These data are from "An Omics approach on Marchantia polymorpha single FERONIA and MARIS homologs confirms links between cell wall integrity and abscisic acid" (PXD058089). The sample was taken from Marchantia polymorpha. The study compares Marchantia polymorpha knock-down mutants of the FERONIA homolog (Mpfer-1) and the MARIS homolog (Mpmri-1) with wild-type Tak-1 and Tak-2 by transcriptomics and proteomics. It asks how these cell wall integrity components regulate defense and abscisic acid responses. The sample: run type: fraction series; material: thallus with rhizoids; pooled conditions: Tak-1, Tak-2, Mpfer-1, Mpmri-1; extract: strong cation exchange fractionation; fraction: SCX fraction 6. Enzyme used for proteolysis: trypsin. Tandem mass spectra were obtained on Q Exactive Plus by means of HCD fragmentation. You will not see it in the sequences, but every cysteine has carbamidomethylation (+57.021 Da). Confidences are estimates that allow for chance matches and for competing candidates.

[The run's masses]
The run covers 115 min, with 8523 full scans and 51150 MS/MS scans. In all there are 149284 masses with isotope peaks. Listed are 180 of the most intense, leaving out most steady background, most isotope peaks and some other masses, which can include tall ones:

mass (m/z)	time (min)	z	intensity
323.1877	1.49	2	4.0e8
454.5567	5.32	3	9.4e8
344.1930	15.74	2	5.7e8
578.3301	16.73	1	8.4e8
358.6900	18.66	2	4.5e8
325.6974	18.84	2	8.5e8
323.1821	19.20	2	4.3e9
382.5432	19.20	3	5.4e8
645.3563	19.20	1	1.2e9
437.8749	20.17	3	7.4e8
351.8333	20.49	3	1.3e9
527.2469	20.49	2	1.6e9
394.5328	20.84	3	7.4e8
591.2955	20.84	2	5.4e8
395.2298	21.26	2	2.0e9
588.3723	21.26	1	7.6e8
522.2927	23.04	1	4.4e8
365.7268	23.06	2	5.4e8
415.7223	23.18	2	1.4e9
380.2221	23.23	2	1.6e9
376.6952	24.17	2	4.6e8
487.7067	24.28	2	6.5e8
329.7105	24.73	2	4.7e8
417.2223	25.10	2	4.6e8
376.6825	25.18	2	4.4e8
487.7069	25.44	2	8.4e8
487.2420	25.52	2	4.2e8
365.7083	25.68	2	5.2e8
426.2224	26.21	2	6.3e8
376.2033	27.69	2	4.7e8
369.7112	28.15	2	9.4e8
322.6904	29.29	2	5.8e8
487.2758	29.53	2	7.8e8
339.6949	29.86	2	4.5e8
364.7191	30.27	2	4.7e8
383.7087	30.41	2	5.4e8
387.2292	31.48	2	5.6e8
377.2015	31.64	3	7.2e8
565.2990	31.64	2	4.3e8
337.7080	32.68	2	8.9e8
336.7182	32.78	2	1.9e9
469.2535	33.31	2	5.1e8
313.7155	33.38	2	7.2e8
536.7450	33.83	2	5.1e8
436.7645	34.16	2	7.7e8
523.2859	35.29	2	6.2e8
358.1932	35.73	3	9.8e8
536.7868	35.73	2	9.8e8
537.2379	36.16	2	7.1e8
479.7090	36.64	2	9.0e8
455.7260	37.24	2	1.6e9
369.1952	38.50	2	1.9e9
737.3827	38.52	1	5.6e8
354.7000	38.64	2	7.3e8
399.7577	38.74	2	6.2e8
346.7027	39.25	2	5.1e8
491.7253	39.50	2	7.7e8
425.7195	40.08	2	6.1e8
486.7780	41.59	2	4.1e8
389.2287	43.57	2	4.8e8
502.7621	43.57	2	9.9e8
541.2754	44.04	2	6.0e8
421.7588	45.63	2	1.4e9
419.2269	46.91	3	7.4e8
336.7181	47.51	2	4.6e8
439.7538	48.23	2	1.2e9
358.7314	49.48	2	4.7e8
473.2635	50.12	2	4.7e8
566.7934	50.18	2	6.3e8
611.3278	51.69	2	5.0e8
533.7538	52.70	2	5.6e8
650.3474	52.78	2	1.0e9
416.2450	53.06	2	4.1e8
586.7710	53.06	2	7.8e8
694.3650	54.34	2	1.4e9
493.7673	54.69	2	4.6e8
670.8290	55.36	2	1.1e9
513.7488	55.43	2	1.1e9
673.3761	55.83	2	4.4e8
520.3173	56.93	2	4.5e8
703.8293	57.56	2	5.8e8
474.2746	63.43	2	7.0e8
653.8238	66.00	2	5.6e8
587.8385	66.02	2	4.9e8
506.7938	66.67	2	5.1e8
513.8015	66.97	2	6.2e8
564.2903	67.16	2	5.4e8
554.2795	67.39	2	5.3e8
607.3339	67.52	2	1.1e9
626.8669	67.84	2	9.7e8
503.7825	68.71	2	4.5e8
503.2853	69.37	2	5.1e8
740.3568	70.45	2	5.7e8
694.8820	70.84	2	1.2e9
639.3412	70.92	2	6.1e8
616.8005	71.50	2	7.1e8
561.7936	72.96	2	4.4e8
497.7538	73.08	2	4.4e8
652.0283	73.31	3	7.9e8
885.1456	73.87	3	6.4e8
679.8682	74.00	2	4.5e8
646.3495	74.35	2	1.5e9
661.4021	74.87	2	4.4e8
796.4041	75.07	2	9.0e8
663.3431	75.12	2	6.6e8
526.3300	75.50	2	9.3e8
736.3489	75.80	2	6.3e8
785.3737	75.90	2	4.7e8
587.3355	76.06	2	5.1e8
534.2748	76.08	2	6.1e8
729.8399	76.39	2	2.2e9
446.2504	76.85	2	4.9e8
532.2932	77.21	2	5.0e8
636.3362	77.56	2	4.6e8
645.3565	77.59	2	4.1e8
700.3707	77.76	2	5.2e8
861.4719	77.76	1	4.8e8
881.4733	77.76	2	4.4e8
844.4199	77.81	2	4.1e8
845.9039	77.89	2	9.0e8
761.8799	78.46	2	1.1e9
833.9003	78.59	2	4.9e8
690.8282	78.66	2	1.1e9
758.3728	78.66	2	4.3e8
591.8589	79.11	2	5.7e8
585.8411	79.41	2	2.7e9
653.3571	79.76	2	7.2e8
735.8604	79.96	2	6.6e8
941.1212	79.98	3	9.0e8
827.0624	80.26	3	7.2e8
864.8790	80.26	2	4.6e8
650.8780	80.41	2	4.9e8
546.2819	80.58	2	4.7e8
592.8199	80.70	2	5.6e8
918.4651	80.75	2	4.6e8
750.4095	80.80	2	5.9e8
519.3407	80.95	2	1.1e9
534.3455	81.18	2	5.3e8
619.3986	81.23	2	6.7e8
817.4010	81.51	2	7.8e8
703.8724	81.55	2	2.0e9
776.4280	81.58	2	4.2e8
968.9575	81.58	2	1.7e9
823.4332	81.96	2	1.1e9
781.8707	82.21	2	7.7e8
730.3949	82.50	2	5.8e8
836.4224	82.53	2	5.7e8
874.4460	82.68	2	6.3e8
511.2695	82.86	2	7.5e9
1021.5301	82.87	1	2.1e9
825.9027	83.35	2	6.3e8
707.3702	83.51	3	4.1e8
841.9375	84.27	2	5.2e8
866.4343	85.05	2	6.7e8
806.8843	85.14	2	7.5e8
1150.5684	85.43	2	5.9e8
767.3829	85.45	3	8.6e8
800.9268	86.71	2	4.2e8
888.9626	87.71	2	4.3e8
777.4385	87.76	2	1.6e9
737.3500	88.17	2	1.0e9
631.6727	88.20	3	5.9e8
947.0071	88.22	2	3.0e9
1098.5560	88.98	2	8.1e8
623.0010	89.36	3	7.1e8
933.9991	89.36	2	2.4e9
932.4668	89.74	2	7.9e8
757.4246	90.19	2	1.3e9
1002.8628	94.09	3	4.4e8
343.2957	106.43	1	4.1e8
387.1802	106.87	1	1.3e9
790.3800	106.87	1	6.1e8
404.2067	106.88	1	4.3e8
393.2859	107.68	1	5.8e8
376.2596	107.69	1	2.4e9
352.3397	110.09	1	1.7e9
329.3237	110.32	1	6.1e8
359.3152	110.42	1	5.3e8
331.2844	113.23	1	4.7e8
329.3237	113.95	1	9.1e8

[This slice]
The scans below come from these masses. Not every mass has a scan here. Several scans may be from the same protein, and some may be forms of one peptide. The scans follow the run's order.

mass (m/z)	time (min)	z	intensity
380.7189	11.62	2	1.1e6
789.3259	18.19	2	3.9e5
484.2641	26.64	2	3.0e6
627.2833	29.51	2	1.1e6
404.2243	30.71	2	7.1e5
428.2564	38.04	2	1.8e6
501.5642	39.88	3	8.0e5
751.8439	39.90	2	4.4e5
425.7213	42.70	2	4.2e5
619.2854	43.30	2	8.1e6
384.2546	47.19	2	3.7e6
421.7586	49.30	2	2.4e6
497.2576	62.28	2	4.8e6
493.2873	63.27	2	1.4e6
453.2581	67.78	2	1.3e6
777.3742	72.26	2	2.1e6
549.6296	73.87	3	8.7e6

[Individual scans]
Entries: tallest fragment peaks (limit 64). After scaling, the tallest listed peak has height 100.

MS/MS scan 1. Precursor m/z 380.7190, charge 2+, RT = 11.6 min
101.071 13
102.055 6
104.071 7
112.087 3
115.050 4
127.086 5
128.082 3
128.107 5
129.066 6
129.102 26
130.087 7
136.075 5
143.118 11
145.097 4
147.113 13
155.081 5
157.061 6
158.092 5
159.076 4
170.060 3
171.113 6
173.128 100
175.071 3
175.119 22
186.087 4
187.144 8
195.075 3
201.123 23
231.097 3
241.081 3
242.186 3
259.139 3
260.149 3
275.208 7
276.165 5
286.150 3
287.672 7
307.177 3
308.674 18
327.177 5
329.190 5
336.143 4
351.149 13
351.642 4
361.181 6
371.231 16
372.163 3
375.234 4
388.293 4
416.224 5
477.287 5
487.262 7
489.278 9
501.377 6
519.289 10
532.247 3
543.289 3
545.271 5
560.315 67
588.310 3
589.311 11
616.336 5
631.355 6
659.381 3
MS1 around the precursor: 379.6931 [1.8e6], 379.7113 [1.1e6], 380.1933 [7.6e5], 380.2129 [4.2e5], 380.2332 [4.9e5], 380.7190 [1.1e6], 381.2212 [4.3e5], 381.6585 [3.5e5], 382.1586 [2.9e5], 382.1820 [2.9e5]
Matches:
  TVANVTR (confidence 0.99)
From: Protein MON2 homolog (Mp_6g05240, A0AAF6BNR1)
What each peak is: 112.087 immonium R-NH3; 143.118 int(VA-CO); 158.092 y1-NH3; 171.113 int(VA); 173.128 a2; 175.119 y1; 186.087 int(AN); 201.123 b2; 259.139 y2-NH3; 276.165 y2; 375.234 y3; 489.278 y4; 543.289 y5-NH3; 560.315 y5; 659.381 y6

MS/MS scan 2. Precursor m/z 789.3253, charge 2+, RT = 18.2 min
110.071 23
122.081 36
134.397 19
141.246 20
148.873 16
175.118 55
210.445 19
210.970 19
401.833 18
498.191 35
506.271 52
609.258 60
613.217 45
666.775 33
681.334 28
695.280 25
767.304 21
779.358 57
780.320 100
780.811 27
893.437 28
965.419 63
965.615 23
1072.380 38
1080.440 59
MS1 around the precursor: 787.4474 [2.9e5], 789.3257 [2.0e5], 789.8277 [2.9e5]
Matches:
  TSGDHDGEGSEPAYR (confidence 0.99)
From: Protein MON2 homolog (Mp_6g05240, A0AAF6BNR1)
What each peak is: 110.071 immonium H; 175.118 y1; 498.191 b5; 506.271 y4; 609.258 y11++; 613.217 b6; 666.775 y12++; 695.280 y13++; 779.358 y7; 780.320 precursor-H2O++; 780.811 precursor-NH3++; 965.419 y9; 1072.380 b11; 1080.440 y10

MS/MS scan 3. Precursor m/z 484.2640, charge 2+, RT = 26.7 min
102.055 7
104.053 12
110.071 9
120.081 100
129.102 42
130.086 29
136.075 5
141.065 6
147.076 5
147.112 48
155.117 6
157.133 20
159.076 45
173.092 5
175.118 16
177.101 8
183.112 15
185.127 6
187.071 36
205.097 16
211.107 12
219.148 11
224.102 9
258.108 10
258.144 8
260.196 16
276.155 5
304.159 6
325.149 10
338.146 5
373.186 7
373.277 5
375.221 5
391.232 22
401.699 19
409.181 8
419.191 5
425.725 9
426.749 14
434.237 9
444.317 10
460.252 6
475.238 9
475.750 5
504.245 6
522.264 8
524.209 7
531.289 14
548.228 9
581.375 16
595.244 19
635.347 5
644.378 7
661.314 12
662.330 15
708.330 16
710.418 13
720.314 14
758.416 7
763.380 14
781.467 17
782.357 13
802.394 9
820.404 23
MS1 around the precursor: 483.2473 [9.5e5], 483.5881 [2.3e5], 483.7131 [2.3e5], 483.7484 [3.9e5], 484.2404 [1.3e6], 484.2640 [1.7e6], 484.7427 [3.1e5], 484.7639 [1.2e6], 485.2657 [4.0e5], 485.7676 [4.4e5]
Matches:
  DAAEHAILK (confidence 0.99)
From: Protein MON2 homolog (Mp_6g05240, A0AAF6BNR1)
What each peak is: 102.055 immonium E; 110.071 immonium H; 129.102 y1-H2O; 130.086 y1-NH3; 147.112 y1; 159.076 a2; 187.071 b2; 258.108 b3; 260.196 y2; 338.146 int(AEH); 373.277 y3; 391.232 y7++; 409.181 int(AAEH); 426.749 y8++; 444.317 y4; 475.750 precursor-NH3++; 524.209 b5; 581.375 y5; 595.244 b6; 708.330 b7; 710.418 y6

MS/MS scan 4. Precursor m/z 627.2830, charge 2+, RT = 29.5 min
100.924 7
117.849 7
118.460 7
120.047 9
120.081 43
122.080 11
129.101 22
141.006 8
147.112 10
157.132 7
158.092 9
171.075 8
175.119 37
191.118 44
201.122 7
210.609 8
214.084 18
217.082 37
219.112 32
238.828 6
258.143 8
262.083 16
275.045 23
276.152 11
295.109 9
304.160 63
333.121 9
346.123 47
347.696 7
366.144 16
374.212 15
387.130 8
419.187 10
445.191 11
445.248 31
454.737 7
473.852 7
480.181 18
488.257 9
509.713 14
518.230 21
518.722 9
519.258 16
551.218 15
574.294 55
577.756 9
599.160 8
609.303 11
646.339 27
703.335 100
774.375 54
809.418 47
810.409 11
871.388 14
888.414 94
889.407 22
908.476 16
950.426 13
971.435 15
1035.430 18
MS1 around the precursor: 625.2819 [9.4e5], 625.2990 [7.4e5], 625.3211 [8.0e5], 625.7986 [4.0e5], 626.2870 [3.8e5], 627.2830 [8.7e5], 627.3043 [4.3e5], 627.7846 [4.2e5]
Matches:
  AFM[Oxidation]NAEEAAQR (confidence 0.99)
From: Probable enoyl-CoA hydratase, mitochondrial (Mp_6g19510, A0AAF6BTU4)
What each peak is: 120.081 immonium F; 158.092 y1-NH3; 175.119 y1; 191.118 a2; 219.112 b2; 262.083 int(M[Oxidation]N); 295.109 int(FM[Oxidation]); 333.121 int(M[Oxidation]NA); 366.144 b3; 374.212 y3; 445.248 y4; 509.713 y9-NH3++; 518.230 y9++; 551.218 b5; 574.294 y5; 703.335 y6; 774.375 y7; 871.388 y8-NH3; 888.414 y8
Likely also present: TDEVYKVDER, charge 2, m/z 627.30; its peaks: 217.082 b2; 304.160 y2; 346.123 b3; 419.187 y3; 445.191 b4; 809.418 y6; 908.476 y7

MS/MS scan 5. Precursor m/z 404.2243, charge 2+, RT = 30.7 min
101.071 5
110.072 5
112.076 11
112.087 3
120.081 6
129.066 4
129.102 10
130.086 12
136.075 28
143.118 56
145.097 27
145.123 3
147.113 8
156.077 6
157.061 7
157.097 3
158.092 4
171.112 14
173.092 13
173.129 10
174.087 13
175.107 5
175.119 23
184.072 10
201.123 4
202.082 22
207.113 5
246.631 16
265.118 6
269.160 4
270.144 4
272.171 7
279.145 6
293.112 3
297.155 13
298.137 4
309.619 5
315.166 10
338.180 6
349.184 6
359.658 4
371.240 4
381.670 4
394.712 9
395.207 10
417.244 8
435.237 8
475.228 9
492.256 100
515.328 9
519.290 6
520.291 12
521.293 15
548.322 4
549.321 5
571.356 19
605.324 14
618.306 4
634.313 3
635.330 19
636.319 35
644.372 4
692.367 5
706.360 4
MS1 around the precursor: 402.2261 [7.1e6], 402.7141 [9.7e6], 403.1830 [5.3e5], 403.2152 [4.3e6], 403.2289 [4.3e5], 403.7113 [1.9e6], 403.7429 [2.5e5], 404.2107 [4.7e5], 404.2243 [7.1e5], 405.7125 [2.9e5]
Matches:
  TASILM[Oxidation]R (confidence 0.65)
  another sequence or form (confidence 0.35)
From: CASP-like protein 2U1 (P0DH82), if the peptide is right
What each peak is: 112.087 immonium R-NH3; 145.097 a2; 158.092 y1-NH3; 173.092 b2; 175.119 y1; 371.240 y3-CH4SO; 435.237 y3; 548.322 y4; 571.356 y5-CH4SO

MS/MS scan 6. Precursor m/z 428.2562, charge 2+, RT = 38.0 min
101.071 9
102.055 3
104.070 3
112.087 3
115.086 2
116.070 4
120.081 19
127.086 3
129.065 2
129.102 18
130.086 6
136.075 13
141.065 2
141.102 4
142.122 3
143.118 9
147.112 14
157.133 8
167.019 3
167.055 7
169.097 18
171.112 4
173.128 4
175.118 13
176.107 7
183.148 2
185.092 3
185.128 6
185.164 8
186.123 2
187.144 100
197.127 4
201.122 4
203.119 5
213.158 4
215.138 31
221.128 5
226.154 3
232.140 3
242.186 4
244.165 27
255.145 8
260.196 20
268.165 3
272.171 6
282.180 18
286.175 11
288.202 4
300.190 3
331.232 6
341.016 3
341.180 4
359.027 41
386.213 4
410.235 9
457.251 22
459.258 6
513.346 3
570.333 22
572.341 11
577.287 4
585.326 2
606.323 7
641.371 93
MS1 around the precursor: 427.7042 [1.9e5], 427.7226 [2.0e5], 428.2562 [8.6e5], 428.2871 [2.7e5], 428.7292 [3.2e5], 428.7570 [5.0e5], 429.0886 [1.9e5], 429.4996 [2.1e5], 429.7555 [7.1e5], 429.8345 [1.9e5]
Matches:
  TLALANPR (confidence 0.99)
From: Serine aminopeptidase S33 domain-containing protein (AXG93_673s1440, A0A176WIL4)
What each peak is: 112.087 immonium R-NH3; 157.133 int(LA-CO); 175.118 y1; 185.128 int(LA); 187.144 a2; 197.127 b2-H2O; 215.138 b2; 255.145 y2-NH3; 268.165 b3-H2O; 272.171 y2; 286.175 b3; 386.213 y3; 457.251 y4; 570.333 y5; 641.371 y6

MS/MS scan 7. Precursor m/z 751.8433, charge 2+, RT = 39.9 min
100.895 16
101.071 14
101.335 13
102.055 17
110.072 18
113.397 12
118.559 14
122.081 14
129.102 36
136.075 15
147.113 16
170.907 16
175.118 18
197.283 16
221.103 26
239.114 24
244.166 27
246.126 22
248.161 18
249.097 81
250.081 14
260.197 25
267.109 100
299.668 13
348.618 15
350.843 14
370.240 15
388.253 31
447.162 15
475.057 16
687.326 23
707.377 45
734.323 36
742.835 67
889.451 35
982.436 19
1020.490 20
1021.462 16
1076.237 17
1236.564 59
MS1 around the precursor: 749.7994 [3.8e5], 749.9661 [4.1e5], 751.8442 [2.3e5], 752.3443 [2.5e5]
Matches:
  EHSEMSDEAVQLK (confidence 0.99)
From: Protein MON2 homolog (Mp_6g05240, A0AAF6BNR1)
What each peak is: 101.071 immonium Q; 102.055 a1; 110.072 immonium H; 129.102 y1-H2O; 147.113 y1; 239.114 a2; 249.097 b2-H2O; 260.197 y2; 267.109 b2; 388.253 y3; 687.326 y12++; 742.835 precursor-H2O++; 889.451 y8; 1020.490 y9; 1236.564 y11

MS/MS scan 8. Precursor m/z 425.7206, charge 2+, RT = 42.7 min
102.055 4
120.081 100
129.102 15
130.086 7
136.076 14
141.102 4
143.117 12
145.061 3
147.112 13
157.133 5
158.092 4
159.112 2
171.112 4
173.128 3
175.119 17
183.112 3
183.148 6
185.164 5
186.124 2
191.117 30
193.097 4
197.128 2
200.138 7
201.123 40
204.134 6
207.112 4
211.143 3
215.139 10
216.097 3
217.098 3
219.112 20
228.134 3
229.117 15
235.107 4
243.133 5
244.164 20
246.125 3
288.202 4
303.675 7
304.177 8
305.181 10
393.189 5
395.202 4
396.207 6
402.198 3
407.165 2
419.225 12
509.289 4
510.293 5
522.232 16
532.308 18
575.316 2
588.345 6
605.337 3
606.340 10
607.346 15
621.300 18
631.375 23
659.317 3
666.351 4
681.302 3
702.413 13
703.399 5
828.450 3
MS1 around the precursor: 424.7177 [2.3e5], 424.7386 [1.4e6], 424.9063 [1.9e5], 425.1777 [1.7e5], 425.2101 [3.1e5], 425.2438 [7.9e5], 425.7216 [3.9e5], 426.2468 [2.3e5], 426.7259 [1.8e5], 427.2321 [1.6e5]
Matches: no reliable match

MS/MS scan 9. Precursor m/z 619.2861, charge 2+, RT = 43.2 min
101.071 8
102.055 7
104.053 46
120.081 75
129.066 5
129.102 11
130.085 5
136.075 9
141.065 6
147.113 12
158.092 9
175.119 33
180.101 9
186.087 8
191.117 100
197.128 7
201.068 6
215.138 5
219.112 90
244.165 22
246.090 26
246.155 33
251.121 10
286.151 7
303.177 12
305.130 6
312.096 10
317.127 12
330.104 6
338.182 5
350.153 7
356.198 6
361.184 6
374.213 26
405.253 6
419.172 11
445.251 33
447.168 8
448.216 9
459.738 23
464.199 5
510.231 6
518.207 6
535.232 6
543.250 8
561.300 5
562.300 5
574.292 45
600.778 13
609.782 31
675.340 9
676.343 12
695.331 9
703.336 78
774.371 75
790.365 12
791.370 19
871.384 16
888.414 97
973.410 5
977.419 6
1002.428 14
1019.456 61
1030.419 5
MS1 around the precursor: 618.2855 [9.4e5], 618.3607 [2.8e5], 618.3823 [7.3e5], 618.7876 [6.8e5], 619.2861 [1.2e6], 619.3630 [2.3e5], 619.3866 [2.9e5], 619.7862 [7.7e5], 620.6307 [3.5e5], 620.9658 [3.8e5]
Against scan 4, this peptide measures about 15.99 Da lighter. The peaks in common include scan 4's b2, y1, y3, y4, y5, y6, y7 and y8. Moved by the same mass, divided by the ion's charge: that scan's b3 to 350.153, b5 to 535.232, y9++ to 510.231.
Matches:
  AFMNAEEAAQR (confidence 0.99)
From: Probable enoyl-CoA hydratase, mitochondrial (Mp_6g19510, A0AAF6BTU4)
What each peak is: 101.071 immonium Q; 102.055 immonium E; 104.053 immonium M; 120.081 immonium F; 158.092 y1-NH3; 175.119 y1; 186.087 int(NA); 191.117 a2; 219.112 b2; 246.090 int(MN); 286.151 y2-NH3; 303.177 y2; 317.127 int(MNA); 350.153 b3; 374.213 y3; 445.251 y4; 447.168 b4-NH3; 464.199 b4; 510.231 y9++; 518.207 b5-NH3; 535.232 b5; 574.292 y5; 703.336 y6; 774.371 y7; 871.384 y8-NH3; 888.414 y8; 1002.428 y9-NH3; 1019.456 y9

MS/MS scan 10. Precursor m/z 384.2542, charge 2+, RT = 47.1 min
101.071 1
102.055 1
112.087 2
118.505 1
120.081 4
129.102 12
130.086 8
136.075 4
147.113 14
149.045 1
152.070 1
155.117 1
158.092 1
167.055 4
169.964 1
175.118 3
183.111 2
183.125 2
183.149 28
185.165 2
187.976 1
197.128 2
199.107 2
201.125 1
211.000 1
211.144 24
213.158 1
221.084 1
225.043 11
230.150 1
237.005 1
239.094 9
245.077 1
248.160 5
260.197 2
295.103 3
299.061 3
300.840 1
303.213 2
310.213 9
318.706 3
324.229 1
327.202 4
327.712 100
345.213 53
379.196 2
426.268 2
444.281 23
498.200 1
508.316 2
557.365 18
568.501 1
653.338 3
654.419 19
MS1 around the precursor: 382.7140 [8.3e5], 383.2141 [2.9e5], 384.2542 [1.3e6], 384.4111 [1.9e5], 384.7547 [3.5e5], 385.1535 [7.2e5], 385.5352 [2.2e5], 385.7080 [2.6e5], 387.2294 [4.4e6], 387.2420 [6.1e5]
Matches:
  LPIVPTK (confidence 0.99)
From: Serine aminopeptidase S33 domain-containing protein (AXG93_673s1440, A0A176WIL4)
What each peak is: 129.102 y1-H2O; 130.086 y1-NH3; 147.113 y1; 183.149 a2; 185.165 int(IV-CO); 197.128 int(VP); 199.107 int(PT); 211.144 b2; 213.158 int(IV); 230.150 y2-H2O; 248.160 y2; 310.213 int(PIV); 318.706 y6-H2O++; 324.229 b3; 327.202 y3-H2O; 327.712 y6++; 345.213 y3; 426.268 y4-H2O; 444.281 y4; 508.316 int(PIVPT); 557.365 y5; 654.419 y6

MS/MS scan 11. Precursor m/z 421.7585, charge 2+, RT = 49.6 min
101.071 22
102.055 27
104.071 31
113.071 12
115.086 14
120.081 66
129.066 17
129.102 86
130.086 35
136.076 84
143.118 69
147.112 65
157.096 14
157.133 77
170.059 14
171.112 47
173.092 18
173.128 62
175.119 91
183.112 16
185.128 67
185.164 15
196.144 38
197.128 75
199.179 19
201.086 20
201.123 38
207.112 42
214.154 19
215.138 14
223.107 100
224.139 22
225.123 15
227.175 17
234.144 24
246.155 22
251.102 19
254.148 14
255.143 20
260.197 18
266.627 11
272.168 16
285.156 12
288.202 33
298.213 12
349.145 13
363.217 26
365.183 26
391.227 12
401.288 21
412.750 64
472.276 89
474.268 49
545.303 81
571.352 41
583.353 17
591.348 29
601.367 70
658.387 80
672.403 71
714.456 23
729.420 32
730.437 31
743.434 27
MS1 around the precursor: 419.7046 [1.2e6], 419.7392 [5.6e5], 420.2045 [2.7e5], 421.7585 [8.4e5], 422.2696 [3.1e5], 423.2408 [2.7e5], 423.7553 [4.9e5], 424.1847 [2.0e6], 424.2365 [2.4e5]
Matches:
  LALAVEAR (confidence 0.98)
From: Conserved oligomeric Golgi complex subunit 4 (AXG93_1774s1140, A0A176W1R8)
What each peak is: 102.055 immonium E; 157.133 a2; 175.119 y1; 185.128 b2; 246.155 y2; 298.213 b3; 412.750 precursor-H2O++; 474.268 y4; 545.303 y5; 658.387 y6; 729.420 y7

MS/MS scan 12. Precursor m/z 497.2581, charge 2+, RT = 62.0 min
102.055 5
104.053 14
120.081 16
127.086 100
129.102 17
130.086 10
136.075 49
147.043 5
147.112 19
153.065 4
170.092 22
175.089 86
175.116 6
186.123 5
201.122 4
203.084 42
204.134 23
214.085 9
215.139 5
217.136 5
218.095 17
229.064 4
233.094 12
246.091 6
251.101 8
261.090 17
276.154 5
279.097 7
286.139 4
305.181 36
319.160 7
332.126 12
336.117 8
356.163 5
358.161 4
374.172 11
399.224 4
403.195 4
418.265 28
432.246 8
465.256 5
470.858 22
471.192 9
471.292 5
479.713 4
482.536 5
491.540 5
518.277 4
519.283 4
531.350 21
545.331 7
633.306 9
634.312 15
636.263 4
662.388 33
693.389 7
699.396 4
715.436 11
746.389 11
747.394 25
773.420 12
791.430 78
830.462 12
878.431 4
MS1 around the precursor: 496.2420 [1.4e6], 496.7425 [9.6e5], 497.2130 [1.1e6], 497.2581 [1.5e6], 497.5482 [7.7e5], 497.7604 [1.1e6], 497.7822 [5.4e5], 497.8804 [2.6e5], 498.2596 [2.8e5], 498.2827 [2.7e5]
Matches:
  AMEMILTGK (confidence 0.99)
From: Probable enoyl-CoA hydratase, mitochondrial (Mp_6g19510, A0AAF6BTU4)
What each peak is: 102.055 immonium E; 104.053 immonium M; 129.102 y1-H2O; 130.086 y1-NH3; 147.112 y1; 175.089 a2; 186.123 y2-H2O; 201.122 y4-NH3++; 203.084 b2; 204.134 y2; 215.139 int(LT); 233.094 int(ME-CO); 261.090 int(ME); 305.181 y3; 332.126 b3; 356.163 int(EMI-H2O); 374.172 int(EMI); 418.265 y4; 531.350 y5; 662.388 y6; 773.420 y7-H2O; 791.430 y7

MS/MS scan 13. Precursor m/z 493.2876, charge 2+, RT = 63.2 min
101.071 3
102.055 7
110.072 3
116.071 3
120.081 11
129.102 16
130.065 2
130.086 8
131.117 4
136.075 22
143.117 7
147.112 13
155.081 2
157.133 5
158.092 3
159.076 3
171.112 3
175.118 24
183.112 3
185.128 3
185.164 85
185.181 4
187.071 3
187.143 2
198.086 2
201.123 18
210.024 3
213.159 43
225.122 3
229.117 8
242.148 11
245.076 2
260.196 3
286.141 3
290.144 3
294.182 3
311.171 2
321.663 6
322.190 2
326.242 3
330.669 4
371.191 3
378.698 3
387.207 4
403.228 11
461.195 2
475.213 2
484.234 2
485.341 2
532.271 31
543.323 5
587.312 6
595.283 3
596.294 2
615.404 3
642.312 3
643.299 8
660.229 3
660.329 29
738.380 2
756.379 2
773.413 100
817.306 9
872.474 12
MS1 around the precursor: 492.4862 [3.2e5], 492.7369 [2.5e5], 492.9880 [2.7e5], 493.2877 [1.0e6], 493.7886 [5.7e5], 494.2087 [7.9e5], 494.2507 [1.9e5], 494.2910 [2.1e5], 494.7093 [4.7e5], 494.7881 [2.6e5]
Matches:
  LVLQELDR (confidence 0.99)
From: Protein MON2 homolog (Mp_6g05240, A0AAF6BNR1)
What each peak is: 101.071 immonium Q; 102.055 immonium E; 158.092 y1-NH3; 175.118 y1; 185.164 a2; 201.123 int(LD-CO); 213.159 b2; 229.117 int(LD); 242.148 int(LQ); 290.144 y2; 321.663 y5-H2O++; 326.242 b3; 330.669 y5++; 371.191 int(LQE); 378.698 y6-NH3++; 387.207 y6++; 403.228 y3; 532.271 y4; 642.312 y5-H2O; 643.299 y5-NH3; 660.329 y5; 756.379 y6-NH3; 773.413 y6; 872.474 y7

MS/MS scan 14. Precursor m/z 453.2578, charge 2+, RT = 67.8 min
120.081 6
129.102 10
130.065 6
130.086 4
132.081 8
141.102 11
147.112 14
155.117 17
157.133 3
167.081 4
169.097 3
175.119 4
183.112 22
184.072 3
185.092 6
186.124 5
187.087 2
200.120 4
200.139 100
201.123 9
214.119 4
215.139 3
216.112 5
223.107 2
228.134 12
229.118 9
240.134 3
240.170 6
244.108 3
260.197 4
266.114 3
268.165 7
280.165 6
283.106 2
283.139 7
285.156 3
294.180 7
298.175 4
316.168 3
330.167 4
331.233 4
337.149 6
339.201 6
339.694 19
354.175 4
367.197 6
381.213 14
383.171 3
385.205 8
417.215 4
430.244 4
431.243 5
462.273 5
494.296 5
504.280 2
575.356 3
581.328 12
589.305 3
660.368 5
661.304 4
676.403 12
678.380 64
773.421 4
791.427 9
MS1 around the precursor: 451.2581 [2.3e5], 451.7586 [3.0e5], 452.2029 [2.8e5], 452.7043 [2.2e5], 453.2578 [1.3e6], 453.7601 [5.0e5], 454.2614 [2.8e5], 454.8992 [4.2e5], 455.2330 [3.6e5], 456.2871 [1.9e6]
Matches:
  NIPSISFK (confidence 0.98)
From: Serine aminopeptidase S33 domain-containing protein (AXG93_673s1440, A0A176WIL4)
What each peak is: 120.081 immonium F; 129.102 y1-H2O; 130.086 y1-NH3; 147.112 y1; 167.081 int(PS-H2O); 183.112 int(SI-H2O); 185.092 int(PS); 200.139 a2; 201.123 int(SI); 228.134 b2; 280.165 int(IPS-H2O); 294.180 y2; 298.175 int(IPS); 339.694 y6++; 381.213 y3; 385.205 int(PSIS); 494.296 y4; 581.328 y5; 660.368 y6-H2O; 678.380 y6
Likely also present: LDTLMALK, charge 2, m/z 452.76; its peaks: 229.118 b2; 260.197 y2; 330.167 b3; 331.233 y3; 462.273 y4; 575.356 y5; 676.403 y6; 791.427 y7

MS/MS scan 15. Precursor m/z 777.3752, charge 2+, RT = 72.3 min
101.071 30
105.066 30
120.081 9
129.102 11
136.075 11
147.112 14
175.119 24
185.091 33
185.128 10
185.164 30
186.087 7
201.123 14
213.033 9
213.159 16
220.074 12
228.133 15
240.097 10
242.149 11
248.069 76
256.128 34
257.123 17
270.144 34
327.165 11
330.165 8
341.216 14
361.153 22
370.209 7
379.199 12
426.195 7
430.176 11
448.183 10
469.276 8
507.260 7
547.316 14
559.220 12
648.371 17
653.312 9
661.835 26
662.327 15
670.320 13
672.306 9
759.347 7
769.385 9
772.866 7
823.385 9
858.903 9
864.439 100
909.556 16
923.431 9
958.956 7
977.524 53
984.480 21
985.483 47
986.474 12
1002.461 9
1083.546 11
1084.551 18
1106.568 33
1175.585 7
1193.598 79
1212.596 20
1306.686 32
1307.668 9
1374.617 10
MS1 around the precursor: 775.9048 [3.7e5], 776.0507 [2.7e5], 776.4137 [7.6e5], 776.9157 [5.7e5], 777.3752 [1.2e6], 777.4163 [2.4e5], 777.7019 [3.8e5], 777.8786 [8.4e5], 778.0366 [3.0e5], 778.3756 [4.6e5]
Matches:
  SCLSELSETSTALR (confidence 0.99)
From: Conserved oligomeric Golgi complex subunit 4 (AXG93_1774s1140, A0A176W1R8)
What each peak is: 175.119 y1; 185.128 int(AL); 201.123 int(LS); 220.074 a2; 248.069 b2; 330.165 int(LSE); 361.153 b3; 430.176 b4-H2O; 448.183 b4; 547.316 y5; 559.220 b5-H2O; 648.371 y6; 672.306 b6-H2O; 864.439 y8; 977.524 y9; 1106.568 y10; 1175.585 y11-H2O; 1193.598 y11; 1306.686 y12
Likely also present: VLQQVSQVYQTMK, charge 2, m/z 776.41; its peaks: 147.112 y1; 213.159 b2; 341.216 b3; 379.199 y3; 469.276 b4; 507.260 y4; 670.320 y5; 769.385 y6; 984.480 y8; 1083.546 y9

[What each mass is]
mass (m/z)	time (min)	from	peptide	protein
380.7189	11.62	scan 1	TVANVTR	Protein MON2 homolog (A0AAF6BNR1)
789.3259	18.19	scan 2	TSGDHDGEGSEPAYR	Protein MON2 homolog (A0AAF6BNR1)
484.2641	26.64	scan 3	DAAEHAILK	Protein MON2 homolog (A0AAF6BNR1)
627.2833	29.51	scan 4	AFM[Oxidation]NAEEAAQR	Probable enoyl-CoA hydratase, mitochondrial (A0AAF6BTU4)
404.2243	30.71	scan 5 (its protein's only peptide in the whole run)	TASILM[Oxidation]R (uncertain)	CASP-like protein 2U1 (P0DH82), if the peptide is right (rests on one peptide)
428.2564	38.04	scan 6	TLALANPR	Serine aminopeptidase S33 domain-containing protein (A0A176WIL4)
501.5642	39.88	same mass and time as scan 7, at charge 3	EHSEMSDEAVQLK	Protein MON2 homolog (A0AAF6BNR1)
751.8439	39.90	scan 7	EHSEMSDEAVQLK	Protein MON2 homolog (A0AAF6BNR1)
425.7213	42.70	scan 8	no label	-
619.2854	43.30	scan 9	AFMNAEEAAQR	Probable enoyl-CoA hydratase, mitochondrial (A0AAF6BTU4)
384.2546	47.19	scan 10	LPIVPTK	Serine aminopeptidase S33 domain-containing protein (A0A176WIL4)
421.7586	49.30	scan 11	LALAVEAR	Conserved oligomeric Golgi complex subunit 4 (A0A176W1R8)
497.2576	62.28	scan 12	AMEMILTGK	Probable enoyl-CoA hydratase, mitochondrial (A0AAF6BTU4)
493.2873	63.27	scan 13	LVLQELDR	Protein MON2 homolog (A0AAF6BNR1)
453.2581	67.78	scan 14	NIPSISFK	Serine aminopeptidase S33 domain-containing protein (A0A176WIL4)
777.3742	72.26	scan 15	SCLSELSETSTALR	Conserved oligomeric Golgi complex subunit 4 (A0A176W1R8)
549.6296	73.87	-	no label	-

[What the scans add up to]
- Scans 1, 2, 3, 7 and 13: 5 peptides of Protein MON2 homolog (Mp_6g05240, A0AAF6BNR1). These scans cover residues 27-35, 97-109, 298-312, 318-324 and 1646-1653 of its 1737 residues.
- Scans 4, 9 and 12: 2 peptides of Probable enoyl-CoA hydratase, mitochondrial (Mp_6g19510, A0AAF6BTU4). These scans cover residues 253-272 of its 358 residues.
- Scans 6, 10 and 14: 3 peptides of Serine aminopeptidase S33 domain-containing protein (AXG93_673s1440, A0A176WIL4). These scans cover residues 340-354 and 360-367 of its 467 residues.
- Scans 11 and 15: 2 peptides of Conserved oligomeric Golgi complex subunit 4 (AXG93_1774s1140, A0A176W1R8). These scans cover residues 178-185 and 529-542 of its 725 residues.